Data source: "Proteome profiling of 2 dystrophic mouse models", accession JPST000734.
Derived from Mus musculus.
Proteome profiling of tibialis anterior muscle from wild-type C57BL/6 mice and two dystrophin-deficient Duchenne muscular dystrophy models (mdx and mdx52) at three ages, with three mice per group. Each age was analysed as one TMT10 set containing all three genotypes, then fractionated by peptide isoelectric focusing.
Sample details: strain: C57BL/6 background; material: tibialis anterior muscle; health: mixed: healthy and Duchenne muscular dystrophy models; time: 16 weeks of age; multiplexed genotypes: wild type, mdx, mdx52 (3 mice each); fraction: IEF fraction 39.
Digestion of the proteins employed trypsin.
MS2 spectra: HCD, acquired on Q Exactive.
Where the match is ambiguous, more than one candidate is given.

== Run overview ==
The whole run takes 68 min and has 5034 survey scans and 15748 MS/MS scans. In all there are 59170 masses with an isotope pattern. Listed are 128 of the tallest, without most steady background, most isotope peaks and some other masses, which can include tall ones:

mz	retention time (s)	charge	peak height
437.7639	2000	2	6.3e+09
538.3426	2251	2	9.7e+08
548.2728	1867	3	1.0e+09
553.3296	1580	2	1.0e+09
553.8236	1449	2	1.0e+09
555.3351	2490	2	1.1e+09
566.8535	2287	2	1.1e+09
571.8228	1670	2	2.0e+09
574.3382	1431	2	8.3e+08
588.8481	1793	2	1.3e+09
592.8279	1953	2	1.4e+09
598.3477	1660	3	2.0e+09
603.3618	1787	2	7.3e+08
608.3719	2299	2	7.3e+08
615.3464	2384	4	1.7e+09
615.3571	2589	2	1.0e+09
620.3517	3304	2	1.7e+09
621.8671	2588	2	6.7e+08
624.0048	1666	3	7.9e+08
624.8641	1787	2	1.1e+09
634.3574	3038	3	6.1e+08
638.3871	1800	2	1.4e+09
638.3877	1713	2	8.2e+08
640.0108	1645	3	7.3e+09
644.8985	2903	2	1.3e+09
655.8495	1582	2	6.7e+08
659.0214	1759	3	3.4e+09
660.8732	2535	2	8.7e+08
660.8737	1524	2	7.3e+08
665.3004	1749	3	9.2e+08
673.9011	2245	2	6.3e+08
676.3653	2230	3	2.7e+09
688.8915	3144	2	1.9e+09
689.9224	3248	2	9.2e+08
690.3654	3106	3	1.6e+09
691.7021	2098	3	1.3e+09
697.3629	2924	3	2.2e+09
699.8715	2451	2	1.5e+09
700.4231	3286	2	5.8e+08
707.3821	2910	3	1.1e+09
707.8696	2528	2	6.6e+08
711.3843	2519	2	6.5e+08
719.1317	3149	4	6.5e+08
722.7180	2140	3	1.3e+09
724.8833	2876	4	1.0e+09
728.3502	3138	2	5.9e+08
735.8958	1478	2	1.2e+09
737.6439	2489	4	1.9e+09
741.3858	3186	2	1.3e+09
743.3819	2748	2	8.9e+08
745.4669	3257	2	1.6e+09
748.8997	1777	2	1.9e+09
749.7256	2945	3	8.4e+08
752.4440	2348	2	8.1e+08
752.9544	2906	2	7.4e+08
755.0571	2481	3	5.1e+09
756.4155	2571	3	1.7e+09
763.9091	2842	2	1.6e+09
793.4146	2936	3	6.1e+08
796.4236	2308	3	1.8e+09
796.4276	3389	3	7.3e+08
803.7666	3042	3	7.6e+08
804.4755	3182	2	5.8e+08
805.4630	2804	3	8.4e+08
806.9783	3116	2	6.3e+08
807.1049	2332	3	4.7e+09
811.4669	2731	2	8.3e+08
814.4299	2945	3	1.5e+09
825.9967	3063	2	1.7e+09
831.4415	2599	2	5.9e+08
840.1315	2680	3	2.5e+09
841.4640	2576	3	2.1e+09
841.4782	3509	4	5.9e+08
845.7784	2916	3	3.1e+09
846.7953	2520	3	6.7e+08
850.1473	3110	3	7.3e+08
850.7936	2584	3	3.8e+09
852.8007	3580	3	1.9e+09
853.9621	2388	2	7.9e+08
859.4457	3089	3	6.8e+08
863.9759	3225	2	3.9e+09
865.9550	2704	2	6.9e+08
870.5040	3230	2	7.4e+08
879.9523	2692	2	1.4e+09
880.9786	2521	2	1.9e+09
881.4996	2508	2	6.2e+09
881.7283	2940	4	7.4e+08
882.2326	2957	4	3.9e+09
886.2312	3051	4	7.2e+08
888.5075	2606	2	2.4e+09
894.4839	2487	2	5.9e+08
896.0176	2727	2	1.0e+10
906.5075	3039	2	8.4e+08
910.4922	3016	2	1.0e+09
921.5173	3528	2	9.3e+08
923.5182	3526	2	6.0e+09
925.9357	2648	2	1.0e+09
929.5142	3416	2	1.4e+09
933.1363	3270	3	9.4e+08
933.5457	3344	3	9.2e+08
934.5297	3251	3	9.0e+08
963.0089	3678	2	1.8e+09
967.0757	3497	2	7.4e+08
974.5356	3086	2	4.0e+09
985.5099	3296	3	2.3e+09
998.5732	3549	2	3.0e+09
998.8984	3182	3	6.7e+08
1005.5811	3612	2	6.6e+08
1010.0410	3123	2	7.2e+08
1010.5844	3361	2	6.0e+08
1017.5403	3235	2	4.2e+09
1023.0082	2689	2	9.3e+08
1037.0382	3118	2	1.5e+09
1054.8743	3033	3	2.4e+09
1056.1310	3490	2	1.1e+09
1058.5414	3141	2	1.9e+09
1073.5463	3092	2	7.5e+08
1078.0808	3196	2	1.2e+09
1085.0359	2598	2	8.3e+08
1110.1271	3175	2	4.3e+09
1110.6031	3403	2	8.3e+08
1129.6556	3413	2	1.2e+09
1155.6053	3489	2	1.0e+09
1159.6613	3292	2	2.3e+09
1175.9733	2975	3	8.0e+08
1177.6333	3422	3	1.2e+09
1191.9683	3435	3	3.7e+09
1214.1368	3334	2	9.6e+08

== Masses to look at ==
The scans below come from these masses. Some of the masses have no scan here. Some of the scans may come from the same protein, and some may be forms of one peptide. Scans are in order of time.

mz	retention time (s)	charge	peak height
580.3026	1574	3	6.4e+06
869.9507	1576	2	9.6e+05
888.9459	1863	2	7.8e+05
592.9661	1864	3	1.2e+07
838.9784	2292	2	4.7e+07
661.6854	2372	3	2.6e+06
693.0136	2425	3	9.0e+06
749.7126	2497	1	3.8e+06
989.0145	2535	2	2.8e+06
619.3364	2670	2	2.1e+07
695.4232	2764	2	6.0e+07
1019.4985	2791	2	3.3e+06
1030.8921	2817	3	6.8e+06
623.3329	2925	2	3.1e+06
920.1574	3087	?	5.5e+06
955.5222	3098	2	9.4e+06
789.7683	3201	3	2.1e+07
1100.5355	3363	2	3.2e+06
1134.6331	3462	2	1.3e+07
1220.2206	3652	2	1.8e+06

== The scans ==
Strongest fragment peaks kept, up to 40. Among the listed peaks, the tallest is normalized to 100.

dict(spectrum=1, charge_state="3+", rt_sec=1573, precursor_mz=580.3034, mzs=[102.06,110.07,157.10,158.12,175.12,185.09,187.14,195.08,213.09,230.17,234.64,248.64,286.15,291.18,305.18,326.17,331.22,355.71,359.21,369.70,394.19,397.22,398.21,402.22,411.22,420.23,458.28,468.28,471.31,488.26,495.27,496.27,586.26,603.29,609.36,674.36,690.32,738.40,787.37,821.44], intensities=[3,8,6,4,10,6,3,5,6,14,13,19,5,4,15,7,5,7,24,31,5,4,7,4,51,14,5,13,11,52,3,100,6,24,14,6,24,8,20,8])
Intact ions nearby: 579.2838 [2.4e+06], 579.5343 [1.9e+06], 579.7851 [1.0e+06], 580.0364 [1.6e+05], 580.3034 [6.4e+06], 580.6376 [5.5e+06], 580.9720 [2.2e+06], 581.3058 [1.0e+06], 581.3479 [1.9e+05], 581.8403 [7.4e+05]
Putative peptide: (tmt)-EHLETLPSN(deam)GQQR (secure, 99%)
Protein: Transforming, acidic coiled-coil containing protein 2 (Tacc2, E9Q8T1)
Fragment assignments: 102.06 (imm(E)), 110.07 (imm(H)), 157.10 (internal PS-CO), 175.12 (y(1)), 185.09 (internal PS), 230.17 (tag ion), 248.64 (b(2)++), 286.15 (y(2)-NH3), 305.18 (b(3)++), 331.22 (a(1)), 359.21 (b(1)), 369.70 (b(4)++), 394.19 (y(7)++), 411.22 (b(5)-H2O++), 420.23 (b(5)++), 468.28 (a(2)), 488.26 (y(4)), 496.27 (b(2)), 586.26 (y(5)-NH3), 603.29 (y(5)), 609.36 (b(3)), 690.32 (y(6)), 738.40 (b(4)), 787.37 (y(7)), 821.44 (b(5)-H2O)

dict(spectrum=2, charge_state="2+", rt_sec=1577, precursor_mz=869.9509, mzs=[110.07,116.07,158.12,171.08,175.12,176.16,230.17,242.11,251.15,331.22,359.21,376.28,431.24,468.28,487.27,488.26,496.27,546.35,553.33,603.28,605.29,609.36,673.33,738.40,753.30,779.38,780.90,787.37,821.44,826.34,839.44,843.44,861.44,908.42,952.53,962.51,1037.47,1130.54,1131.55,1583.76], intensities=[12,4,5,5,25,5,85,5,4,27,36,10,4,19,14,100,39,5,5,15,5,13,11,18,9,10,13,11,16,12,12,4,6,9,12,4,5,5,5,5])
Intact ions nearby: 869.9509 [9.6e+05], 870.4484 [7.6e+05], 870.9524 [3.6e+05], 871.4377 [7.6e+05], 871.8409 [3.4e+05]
Same neutral mass as scan 1, in a different charge state and at about the same time. Shared peaks include scan 1's b(1), b(2), b(3), b(4), y(1), y(4), y(5) and y(7).
Putative peptide: (tmt)-EHLETLPSN(deam)GQQR (secure, 99%)
Protein: Transforming, acidic coiled-coil containing protein 2 (Tacc2, E9Q8T1)
Fragment assignments: 110.07 (imm(H)), 175.12 (y(1)), 230.17 (tag ion), 251.15 (internal HL), 331.22 (a(1)), 359.21 (b(1)), 431.24 (y(3)), 468.28 (a(2)), 488.26 (y(4)), 496.27 (b(2)), 603.28 (y(5)), 609.36 (b(3)), 738.40 (b(4)), 787.37 (y(7)), 821.44 (b(5)-H2O), 839.44 (b(5)), 861.44 (prec-NH3++), 952.53 (b(6)), 1130.54 (y(10)), 1131.55 (y(10) iso1)

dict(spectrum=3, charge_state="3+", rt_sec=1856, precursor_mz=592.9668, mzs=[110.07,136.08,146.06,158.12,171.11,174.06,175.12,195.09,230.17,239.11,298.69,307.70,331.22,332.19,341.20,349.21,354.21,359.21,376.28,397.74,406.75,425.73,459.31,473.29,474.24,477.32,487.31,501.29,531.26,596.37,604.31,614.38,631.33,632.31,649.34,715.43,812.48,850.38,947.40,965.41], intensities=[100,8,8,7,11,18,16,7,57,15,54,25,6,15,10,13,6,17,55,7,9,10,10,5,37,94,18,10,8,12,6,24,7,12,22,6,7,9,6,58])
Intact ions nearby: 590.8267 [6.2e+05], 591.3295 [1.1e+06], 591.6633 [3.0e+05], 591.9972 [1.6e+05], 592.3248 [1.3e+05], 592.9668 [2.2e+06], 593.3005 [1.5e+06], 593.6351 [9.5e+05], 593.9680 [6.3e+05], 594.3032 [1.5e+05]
Putative peptide: (tmt)-EDGTW(diox)DPTHTK(tmt) (probable, 90%)
Protein: Transforming, acidic coiled-coil containing protein 2 (Tacc2, E9Q8T1)
Fragment assignments: 110.07 (imm(H)), 230.17 (tag ion), 239.11 (internal TH), 298.69 (y(3)-H2O++), 307.70 (y(3)++), 331.22 (a(1)), 349.21 (y(4)-H2O++), 359.21 (b(1)), 376.28 (y(1)), 397.74 (y(5)-H2O++), 406.75 (y(5)++), 459.31 (y(2)-H2O), 474.24 (b(2)), 477.32 (y(2)), 531.26 (b(3)), 596.37 (y(3)-H2O), 604.31 (a(4)), 614.38 (y(3)), 632.31 (b(4)), 715.43 (y(4)), 812.48 (y(5)), 850.38 (b(5)), 947.40 (b(6)-H2O), 965.41 (b(6))

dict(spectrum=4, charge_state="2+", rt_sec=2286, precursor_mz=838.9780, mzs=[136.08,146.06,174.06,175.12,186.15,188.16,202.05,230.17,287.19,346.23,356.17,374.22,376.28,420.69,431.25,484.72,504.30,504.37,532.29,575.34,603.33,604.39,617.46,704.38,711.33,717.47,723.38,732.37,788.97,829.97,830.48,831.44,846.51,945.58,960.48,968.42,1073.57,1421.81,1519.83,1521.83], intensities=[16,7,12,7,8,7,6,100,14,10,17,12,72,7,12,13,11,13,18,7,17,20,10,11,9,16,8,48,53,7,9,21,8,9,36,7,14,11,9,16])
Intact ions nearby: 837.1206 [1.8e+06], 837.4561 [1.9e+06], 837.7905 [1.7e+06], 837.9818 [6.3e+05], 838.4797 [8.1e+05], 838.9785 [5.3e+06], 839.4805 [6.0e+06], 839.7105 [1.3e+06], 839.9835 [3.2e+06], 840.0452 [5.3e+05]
Putative peptide: (tmt)-GSGTAEVELK(succ)K(tmt) (probable, 90%)
Protein: Pyruvate kinase PKM (Pkm, P52480)
Fragment assignments: 230.17 (tag ion), 287.19 (b(1)), 346.23 (a(2)), 374.22 (b(2)), 376.28 (y(1)), 431.25 (b(3)), 504.30 (a(4)), 532.29 (b(4)), 575.34 (a(5)), 603.33 (b(5)), 604.39 (y(2)), 704.38 (a(6)), 717.47 (y(3)), 732.37 (b(6)), 829.97 (prec-H2O++), 830.48 (prec-H2O++ iso1), 831.44 (b(7)), 846.51 (y(4)), 945.58 (y(5)), 960.48 (b(8)), 1073.57 (b(9))

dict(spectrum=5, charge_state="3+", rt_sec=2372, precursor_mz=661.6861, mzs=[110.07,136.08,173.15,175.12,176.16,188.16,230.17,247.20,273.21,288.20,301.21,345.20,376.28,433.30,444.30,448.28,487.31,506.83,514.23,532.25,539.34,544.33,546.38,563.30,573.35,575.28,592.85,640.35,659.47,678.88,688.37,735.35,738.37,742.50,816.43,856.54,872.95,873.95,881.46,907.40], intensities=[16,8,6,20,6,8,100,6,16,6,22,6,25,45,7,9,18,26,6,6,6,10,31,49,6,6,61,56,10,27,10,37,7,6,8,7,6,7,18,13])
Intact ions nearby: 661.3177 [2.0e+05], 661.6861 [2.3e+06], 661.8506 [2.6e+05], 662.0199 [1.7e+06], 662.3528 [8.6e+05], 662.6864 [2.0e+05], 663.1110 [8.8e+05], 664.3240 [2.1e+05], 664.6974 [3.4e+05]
Putative peptide: (tmt)-AFDGDGDRNM(ox)ILGK(tmt) (secure, 99%)
Protein: Phosphoglucomutase-1 (Pgm1, Q9D0F9)
Fragment assignments: 230.17 (tag ion), 273.21 (a(1)), 301.21 (b(1)), 376.28 (y(1)), 433.30 (y(2)), 448.28 (b(2)), 532.25 (b(8)++), 546.38 (y(3)), 563.30 (b(3)), 640.35 (prec-CH4SO+++), 659.47 (y(4)), 735.35 (b(5)), 742.50 (y(5)-CH4SO), 856.54 (y(6)-CH4SO), 907.40 (b(7))

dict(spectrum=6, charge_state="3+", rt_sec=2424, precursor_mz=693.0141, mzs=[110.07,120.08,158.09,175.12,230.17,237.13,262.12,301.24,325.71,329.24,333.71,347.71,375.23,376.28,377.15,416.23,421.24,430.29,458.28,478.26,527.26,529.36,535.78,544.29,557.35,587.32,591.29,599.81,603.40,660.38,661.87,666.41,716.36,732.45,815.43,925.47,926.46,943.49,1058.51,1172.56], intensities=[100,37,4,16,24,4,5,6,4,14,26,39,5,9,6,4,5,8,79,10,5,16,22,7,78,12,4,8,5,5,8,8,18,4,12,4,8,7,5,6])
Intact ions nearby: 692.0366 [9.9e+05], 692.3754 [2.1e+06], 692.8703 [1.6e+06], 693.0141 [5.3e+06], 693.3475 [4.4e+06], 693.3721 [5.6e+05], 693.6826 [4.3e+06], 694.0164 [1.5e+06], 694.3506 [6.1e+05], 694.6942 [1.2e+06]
Putative peptide: (tmt)-VEVHFNDQVEEM(ox)SIR (secure, 99%)
Protein: Tubulin-specific chaperone cofactor E-like protein (Tbcel, Q8C5W3)
Fragment assignments: 110.07 (imm(H)), 120.08 (imm(F)), 158.09 (y(1)-NH3), 175.12 (y(1)), 230.17 (tag ion), 237.13 (internal VH), 262.12 (internal FN), 301.24 (a(1)), 329.24 (b(1)), 347.71 (b(4)++), 375.23 (y(3)), 377.15 (internal FND), 421.24 (b(5)++), 430.29 (a(2)), 458.28 (b(2)), 478.26 (b(6)++), 527.26 (b(7)-NH3++), 529.36 (a(3)), 535.78 (b(7)++), 557.35 (b(3)), 587.32 (y(5)-CH4SO), 591.29 (b(8)-NH3++), 599.81 (b(8)++), 716.36 (y(6)-CH4SO), 815.43 (y(7)-CH4SO), 943.49 (y(8)-CH4SO), 1058.51 (y(9)-CH4SO), 1172.56 (y(10)-CH4SO)

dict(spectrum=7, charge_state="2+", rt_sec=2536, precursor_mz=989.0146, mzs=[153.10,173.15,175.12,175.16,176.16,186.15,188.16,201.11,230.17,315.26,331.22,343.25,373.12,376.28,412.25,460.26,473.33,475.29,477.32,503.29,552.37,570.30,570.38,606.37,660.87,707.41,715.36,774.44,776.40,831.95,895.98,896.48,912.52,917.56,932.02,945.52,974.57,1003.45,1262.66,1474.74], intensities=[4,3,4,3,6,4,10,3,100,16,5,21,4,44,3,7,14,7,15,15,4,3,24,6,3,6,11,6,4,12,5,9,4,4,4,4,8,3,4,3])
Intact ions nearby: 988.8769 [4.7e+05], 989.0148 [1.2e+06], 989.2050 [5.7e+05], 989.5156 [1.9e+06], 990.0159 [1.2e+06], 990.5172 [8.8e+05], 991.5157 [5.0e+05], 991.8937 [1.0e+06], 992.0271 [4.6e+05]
Putative peptide: (tmt)-IC(cam)PDC(cam)QGPLTETK(tmt) (secure, 99%)
Protein: Probable proline--tRNA ligase, mitochondrial (Pars2, Q8CFI5)
Fragment assignments: 230.17 (tag ion), 315.26 (a(1)), 343.25 (b(1)), 373.12 (internal C(cam)PD), 376.28 (y(1)), 475.29 (a(2)), 477.32 (y(2)), 503.29 (b(2)), 606.37 (y(3)), 707.41 (y(4)), 715.36 (b(4)), 917.56 (y(6)), 974.57 (y(7)), 1003.45 (b(6)), 1262.66 (y(9)), 1474.74 (y(11))

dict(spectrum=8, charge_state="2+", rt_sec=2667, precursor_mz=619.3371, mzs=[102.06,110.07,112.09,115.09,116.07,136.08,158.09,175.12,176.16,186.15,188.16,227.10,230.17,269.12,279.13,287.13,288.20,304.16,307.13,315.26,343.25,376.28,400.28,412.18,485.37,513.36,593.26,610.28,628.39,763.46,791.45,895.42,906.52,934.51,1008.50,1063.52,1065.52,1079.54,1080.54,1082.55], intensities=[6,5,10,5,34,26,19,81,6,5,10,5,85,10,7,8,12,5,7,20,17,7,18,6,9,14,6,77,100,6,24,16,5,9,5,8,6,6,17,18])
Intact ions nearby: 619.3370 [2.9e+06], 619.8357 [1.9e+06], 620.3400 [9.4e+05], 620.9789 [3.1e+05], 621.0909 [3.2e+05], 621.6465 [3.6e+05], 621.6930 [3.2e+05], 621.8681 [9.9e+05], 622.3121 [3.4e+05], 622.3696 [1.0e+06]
Putative peptide: (tmt)-LGLDYE(me)ER (probable, 90%)
Protein: Prohibitin-2 (Phb2, O35129)
Fragment assignments: 102.06 (imm(E)), 112.09 (imm(R-NH3)), 136.08 (imm(Y)), 158.09 (y(1)-NH3), 175.12 (y(1)), 230.17 (tag ion), 279.13 (internal YE(me)-CO), 287.13 (y(2)-NH3), 304.16 (y(2)), 307.13 (internal YE(me)), 315.26 (a(1)), 343.25 (b(1)), 400.28 (b(2)), 485.37 (a(3)), 513.36 (b(3)), 593.26 (y(4)-NH3), 610.28 (y(4)), 628.39 (b(4)), 763.46 (a(5)), 791.45 (b(5)), 895.42 (y(7)), 906.52 (a(6)), 934.51 (b(6))

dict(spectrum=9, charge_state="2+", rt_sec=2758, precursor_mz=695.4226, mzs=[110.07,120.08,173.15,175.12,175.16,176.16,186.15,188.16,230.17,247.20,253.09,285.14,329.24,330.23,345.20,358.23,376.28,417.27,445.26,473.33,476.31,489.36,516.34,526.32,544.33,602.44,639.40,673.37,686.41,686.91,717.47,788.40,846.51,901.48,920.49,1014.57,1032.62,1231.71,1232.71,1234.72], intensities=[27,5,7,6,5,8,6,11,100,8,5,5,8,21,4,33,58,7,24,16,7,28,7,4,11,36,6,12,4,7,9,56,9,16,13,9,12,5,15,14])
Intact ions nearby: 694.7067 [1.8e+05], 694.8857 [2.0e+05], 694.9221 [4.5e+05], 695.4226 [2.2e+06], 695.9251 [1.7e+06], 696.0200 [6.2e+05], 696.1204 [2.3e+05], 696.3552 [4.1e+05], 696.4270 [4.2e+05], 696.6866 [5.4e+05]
Putative peptide: (tmt)-QSVEDILK(tmt) (secure, 99%)
Protein: Phosphoglucomutase-1 (Pgm1, Q9D0F9)
Fragment assignments: 230.17 (tag ion), 330.23 (a(1)), 358.23 (b(1)), 376.28 (y(1)), 417.27 (a(2)), 445.26 (b(2)), 489.36 (y(2)), 516.34 (a(3)), 526.32 (b(3)-H2O), 544.33 (b(3)), 602.44 (y(3)), 673.37 (b(4)), 686.41 (prec-H2O++), 686.91 (prec-NH3++), 717.47 (y(4)), 788.40 (b(5)), 846.51 (y(5)), 901.48 (b(6)), 1014.57 (b(7)), 1032.62 (y(7))

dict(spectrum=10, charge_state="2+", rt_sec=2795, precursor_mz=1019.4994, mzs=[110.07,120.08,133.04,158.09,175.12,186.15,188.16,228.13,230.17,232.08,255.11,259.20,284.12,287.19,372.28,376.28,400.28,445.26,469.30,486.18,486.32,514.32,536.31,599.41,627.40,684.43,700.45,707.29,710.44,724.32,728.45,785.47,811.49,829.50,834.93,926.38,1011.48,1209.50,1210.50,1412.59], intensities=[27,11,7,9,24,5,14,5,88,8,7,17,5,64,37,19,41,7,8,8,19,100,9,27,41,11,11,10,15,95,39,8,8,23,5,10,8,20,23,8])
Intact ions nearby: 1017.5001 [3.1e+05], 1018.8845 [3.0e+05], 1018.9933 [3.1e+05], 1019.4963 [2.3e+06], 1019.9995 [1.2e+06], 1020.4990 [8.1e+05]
Putative peptide: (tmt)-GLNLTTPGESDGFC(cam)ANR (secure, 99%)
Protein: Coronin-7 (Coro7, Q9D2V7)
Fragment assignments: 120.08 (imm(F)), 133.04 (imm(C(cam))), 158.09 (y(1)-NH3), 175.12 (y(1)), 228.13 (internal LN), 230.17 (tag ion), 232.08 (internal C(cam)A), 259.20 (a(1)), 284.12 (internal PGE), 287.19 (b(1)), 372.28 (a(2)), 400.28 (b(2)), 486.18 (internal PGESD), 486.32 (a(3)), 514.32 (b(3)), 599.41 (a(4)), 627.40 (b(4)), 700.45 (a(5)), 707.29 (y(6)-NH3), 710.44 (b(5)-H2O), 724.32 (y(6)), 728.45 (b(5)), 811.49 (b(6)-H2O), 829.50 (b(6)), 926.38 (y(8)), 1209.50 (y(11)), 1210.50 (y(11) iso1)

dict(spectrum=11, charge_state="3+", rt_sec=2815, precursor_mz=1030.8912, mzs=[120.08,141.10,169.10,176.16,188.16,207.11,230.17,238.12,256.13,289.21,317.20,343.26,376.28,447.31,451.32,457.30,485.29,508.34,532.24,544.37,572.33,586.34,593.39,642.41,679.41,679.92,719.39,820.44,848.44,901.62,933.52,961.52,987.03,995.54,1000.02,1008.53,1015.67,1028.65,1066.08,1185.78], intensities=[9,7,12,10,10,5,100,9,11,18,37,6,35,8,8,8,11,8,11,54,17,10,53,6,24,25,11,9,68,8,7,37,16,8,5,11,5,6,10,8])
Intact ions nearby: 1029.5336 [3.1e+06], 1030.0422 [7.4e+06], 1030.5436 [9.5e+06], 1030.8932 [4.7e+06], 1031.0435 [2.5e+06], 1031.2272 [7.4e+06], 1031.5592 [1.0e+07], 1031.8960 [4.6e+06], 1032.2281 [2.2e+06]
Putative peptide: (tmt)-SPASFEIPASTTEADGDGLNK(tmt)PAK(tmt) (secure, 99%)
Protein: Transforming, acidic coiled-coil containing protein 2 (Tacc2, E9Q8T1)
Fragment assignments: 120.08 (imm(F)), 141.10 (internal PA-CO), 169.10 (internal PA), 230.17 (tag ion), 238.12 (internal PAS-H2O), 256.13 (internal PAS), 289.21 (a(1)), 317.20 (b(1)), 376.28 (y(1)), 447.31 (y(2)), 451.32 (y(4)++), 457.30 (a(3)), 485.29 (b(3)), 508.34 (y(5)++), 532.24 (internal PASFE), 544.37 (y(3)), 572.33 (b(4)), 593.39 (y(7)++), 642.41 (internal GLNK(tmt)), 679.41 (y(9)++), 679.92 (y(9)++ iso1), 719.39 (b(5)), 820.44 (a(6)), 848.44 (b(6)), 901.62 (y(4)), 933.52 (a(7)), 961.52 (b(7)), 1008.53 (y(16)-NH3++), 1015.67 (y(5)), 1185.78 (y(7))

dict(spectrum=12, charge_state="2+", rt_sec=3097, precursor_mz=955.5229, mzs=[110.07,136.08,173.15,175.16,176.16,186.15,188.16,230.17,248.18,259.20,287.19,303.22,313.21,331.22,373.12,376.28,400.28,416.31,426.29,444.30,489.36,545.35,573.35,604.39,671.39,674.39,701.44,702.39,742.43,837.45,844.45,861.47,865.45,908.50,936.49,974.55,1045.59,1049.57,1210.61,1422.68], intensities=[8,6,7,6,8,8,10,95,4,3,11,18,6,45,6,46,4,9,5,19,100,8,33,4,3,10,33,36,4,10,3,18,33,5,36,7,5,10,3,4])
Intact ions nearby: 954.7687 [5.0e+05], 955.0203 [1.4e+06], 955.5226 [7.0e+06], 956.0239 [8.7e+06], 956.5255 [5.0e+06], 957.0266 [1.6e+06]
Putative peptide: (tmt)-TIEEYAIC(cam)PDLK(tmt) (secure, 99%)
Protein: Phosphoglucomutase-1 (Pgm1, Q9D0F9)
Fragment assignments: 136.08 (imm(Y)), 230.17 (tag ion), 303.22 (a(1)), 331.22 (b(1)), 373.12 (internal C(cam)PD), 376.28 (y(1)), 416.31 (a(2)), 426.29 (b(2)-H2O), 444.30 (b(2)), 489.36 (y(2)), 545.35 (a(3)), 573.35 (b(3)), 604.39 (y(3)), 674.39 (a(4)), 701.44 (y(4)), 702.39 (b(4)), 837.45 (a(5)), 844.45 (y(5)-NH3), 861.47 (y(5)), 865.45 (b(5)), 908.50 (a(6)), 936.49 (b(6)), 974.55 (y(6)), 1045.59 (y(7)), 1049.57 (b(7))

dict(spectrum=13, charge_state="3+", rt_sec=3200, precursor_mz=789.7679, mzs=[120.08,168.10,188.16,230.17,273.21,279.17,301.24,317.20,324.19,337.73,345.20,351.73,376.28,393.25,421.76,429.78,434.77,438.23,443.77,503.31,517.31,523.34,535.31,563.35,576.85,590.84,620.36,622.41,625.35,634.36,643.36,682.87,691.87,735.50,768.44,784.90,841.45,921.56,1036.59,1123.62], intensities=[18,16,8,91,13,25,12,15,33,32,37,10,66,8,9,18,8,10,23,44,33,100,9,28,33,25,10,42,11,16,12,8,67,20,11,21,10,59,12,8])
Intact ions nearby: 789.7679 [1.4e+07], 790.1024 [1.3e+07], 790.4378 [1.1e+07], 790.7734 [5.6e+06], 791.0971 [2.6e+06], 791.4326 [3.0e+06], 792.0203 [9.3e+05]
Putative peptide: (tmt)-DK(tmt)M(ox)TFFSDGELVFK(tmt) (secure, 99%)
Protein: Sarcalumenin (Srl, Q7TQ48)
Fragment assignments: 120.08 (imm(F)), 230.17 (tag ion), 317.20 (a(1)), 345.20 (b(1)), 351.73 (b(2)++), 376.28 (y(1)), 523.34 (y(2)), 622.41 (y(3)), 735.50 (y(4)), 768.44 (prec-CH4SO+++), 921.56 (y(6)), 1036.59 (y(7)), 1123.62 (y(8))

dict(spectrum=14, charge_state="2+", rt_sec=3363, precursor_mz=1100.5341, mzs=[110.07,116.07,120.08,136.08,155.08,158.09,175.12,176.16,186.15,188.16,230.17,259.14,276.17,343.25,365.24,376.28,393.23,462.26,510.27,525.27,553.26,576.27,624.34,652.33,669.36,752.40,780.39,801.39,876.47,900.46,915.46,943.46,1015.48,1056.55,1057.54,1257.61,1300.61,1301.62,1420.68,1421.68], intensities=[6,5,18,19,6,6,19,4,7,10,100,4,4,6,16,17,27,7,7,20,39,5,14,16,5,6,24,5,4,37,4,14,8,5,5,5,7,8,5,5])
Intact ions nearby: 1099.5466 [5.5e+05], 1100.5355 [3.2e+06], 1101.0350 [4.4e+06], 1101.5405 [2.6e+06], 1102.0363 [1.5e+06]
Putative peptide: (tmt)-YC(cam)VQYLEDVGSFAYTR (secure, 99%)
Protein: Geranylgeranyl pyrophosphate synthase (Ggps1, Q9WTN0)
Fragment assignments: 120.08 (imm(F)), 136.08 (imm(Y)), 158.09 (y(1)-NH3), 175.12 (y(1)), 230.17 (tag ion), 259.14 (y(2)-NH3), 276.17 (y(2)), 365.24 (a(1)), 393.23 (b(1)), 510.27 (y(4)), 525.27 (a(2)), 553.26 (b(2)), 624.34 (a(3)), 652.33 (b(3)), 752.40 (a(4)), 780.39 (b(4)), 801.39 (y(7)), 900.46 (y(8)), 915.46 (a(5)), 943.46 (b(5)), 1015.48 (y(9)), 1056.55 (b(6)), 1057.54 (b(6) iso1), 1257.61 (y(11)), 1300.61 (b(8)), 1301.62 (b(8) iso1), 1420.68 (y(12)), 1421.68 (y(12) iso1)

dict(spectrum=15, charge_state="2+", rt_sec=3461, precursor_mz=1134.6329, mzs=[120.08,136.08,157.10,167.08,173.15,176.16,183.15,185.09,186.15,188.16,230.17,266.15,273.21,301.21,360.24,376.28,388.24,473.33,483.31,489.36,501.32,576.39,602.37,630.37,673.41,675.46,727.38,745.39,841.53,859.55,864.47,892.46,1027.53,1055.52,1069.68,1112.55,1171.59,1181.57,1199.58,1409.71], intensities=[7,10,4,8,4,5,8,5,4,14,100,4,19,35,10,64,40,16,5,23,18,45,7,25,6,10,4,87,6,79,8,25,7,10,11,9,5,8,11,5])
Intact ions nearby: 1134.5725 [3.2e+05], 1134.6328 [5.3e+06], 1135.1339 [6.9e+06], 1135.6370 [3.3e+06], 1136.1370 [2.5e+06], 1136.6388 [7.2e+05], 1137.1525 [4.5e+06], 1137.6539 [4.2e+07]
Putative peptide: (tmt)-ASLEDFYGSPIPSVSLK(tmt) (secure, 99%)
Protein: Adhesion G protein-coupled receptor E5 (Adgre5, Q9Z0M6)
Fragment assignments: 120.08 (imm(F)), 136.08 (imm(Y)), 157.10 (internal SP-CO), 167.08 (internal SP-H2O), 185.09 (internal SP), 230.17 (tag ion), 273.21 (a(1)), 301.21 (b(1)), 360.24 (a(2)), 376.28 (y(1)), 388.24 (b(2)), 473.33 (a(3)), 483.31 (b(3)-H2O), 489.36 (y(2)), 501.32 (b(3)), 576.39 (y(3)), 602.37 (a(4)), 630.37 (b(4)), 675.46 (y(4)), 727.38 (b(5)-H2O), 745.39 (b(5)), 841.53 (y(6)-H2O), 859.55 (y(6)), 864.47 (a(6)), 892.46 (b(6)), 1027.53 (a(7)), 1055.52 (b(7)), 1069.68 (y(8)), 1112.55 (b(8)), 1171.59 (a(9)), 1181.57 (b(9)-H2O), 1199.58 (b(9)), 1409.71 (b(11))

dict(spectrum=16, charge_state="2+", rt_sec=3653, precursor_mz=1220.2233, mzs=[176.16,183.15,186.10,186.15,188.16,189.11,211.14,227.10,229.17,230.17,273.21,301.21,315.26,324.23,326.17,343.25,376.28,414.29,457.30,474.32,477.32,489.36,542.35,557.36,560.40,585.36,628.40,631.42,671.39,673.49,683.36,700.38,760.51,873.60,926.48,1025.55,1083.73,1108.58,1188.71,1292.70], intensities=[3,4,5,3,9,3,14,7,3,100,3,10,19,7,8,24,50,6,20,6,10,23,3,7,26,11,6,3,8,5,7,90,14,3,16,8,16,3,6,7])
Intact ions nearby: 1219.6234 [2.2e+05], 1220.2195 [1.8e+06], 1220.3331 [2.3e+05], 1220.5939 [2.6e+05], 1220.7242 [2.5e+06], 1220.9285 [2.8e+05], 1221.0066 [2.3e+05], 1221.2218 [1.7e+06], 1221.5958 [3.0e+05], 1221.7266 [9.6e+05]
Putative peptide: (tmt)-INQDPQ(deam)VM(ox)LAPLISIALK(tmt) (secure, 98%)
Protein: Phosphoglucomutase-1 (Pgm1, Q9D0F9)
Fragment assignments: 183.15 (internal PL-CO), 211.14 (internal PL), 227.10 (internal PQ(deam)), 230.17 (tag ion), 315.26 (a(1)), 324.23 (internal PLI), 326.17 (internal PQ(deam)V), 343.25 (b(1)), 376.28 (y(1)), 457.30 (b(2)), 489.36 (y(2)), 557.36 (a(3)), 560.40 (y(3)), 585.36 (b(3)), 673.49 (y(4)), 683.36 (b(4)-NH3), 700.38 (b(4)), 760.51 (y(5)), 873.60 (y(6)), 926.48 (b(6)), 1025.55 (b(7)), 1083.73 (y(8)), 1108.58 (b(8)-CH4SO), 1292.70 (b(10)-CH4SO)

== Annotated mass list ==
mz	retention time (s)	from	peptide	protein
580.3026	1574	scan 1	(tmt)-EHLETLPSN(deam)GQQR	Tacc2
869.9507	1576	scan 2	(tmt)-EHLETLPSN(deam)GQQR	Tacc2
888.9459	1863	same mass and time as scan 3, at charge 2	(tmt)-EDGTW(diox)DPTHTK(tmt)	Tacc2
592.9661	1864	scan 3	(tmt)-EDGTW(diox)DPTHTK(tmt)	Tacc2
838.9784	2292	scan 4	(tmt)-GSGTAEVELK(succ)K(tmt)	Pkm
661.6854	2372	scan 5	(tmt)-AFDGDGDRNM(ox)ILGK(tmt)	Pgm1
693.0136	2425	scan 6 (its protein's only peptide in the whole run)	(tmt)-VEVHFNDQVEEM(ox)SIR	Tbcel (rests on one peptide)
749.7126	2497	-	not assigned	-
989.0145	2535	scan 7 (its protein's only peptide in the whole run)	(tmt)-IC(cam)PDC(cam)QGPLTETK(tmt)	Pars2 (rests on one peptide)
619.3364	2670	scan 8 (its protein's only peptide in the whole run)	(tmt)-LGLDYE(me)ER	Phb2 (rests on one peptide)
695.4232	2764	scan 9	(tmt)-QSVEDILK(tmt)	Pgm1
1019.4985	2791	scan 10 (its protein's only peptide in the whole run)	(tmt)-GLNLTTPGESDGFC(cam)ANR	Coro7 (rests on one peptide)
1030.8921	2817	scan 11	(tmt)-SPASFEIPASTTEADGDGLNK(tmt)PAK(tmt)	Tacc2
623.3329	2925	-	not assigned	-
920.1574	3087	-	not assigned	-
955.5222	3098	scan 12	(tmt)-TIEEYAIC(cam)PDLK(tmt)	Pgm1
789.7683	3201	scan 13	(tmt)-DK(tmt)M(ox)TFFSDGELVFK(tmt)	Srl
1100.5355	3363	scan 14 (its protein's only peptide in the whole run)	(tmt)-YC(cam)VQYLEDVGSFAYTR	Ggps1 (rests on one peptide)
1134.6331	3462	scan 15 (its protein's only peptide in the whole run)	(tmt)-ASLEDFYGSPIPSVSLK(tmt)	Adgre5 (rests on one peptide)
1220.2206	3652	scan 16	(tmt)-INQDPQ(deam)VM(ox)LAPLISIALK(tmt)	Pgm1

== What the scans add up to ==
- Scans 1, 2, 3 and 11: 3 peptides of Transforming, acidic coiled-coil containing protein 2 (Tacc2, E9Q8T1). These scans cover residues 1528-1551 and 2290-2313 of its 2879 residues.
- Scans 5, 9, 12 and 16: 4 peptides of Phosphoglucomutase-1 (Pgm1, Q9D0F9). These scans cover residues 153-164, 286-299, 407-414 and 528-545 of its 562 residues.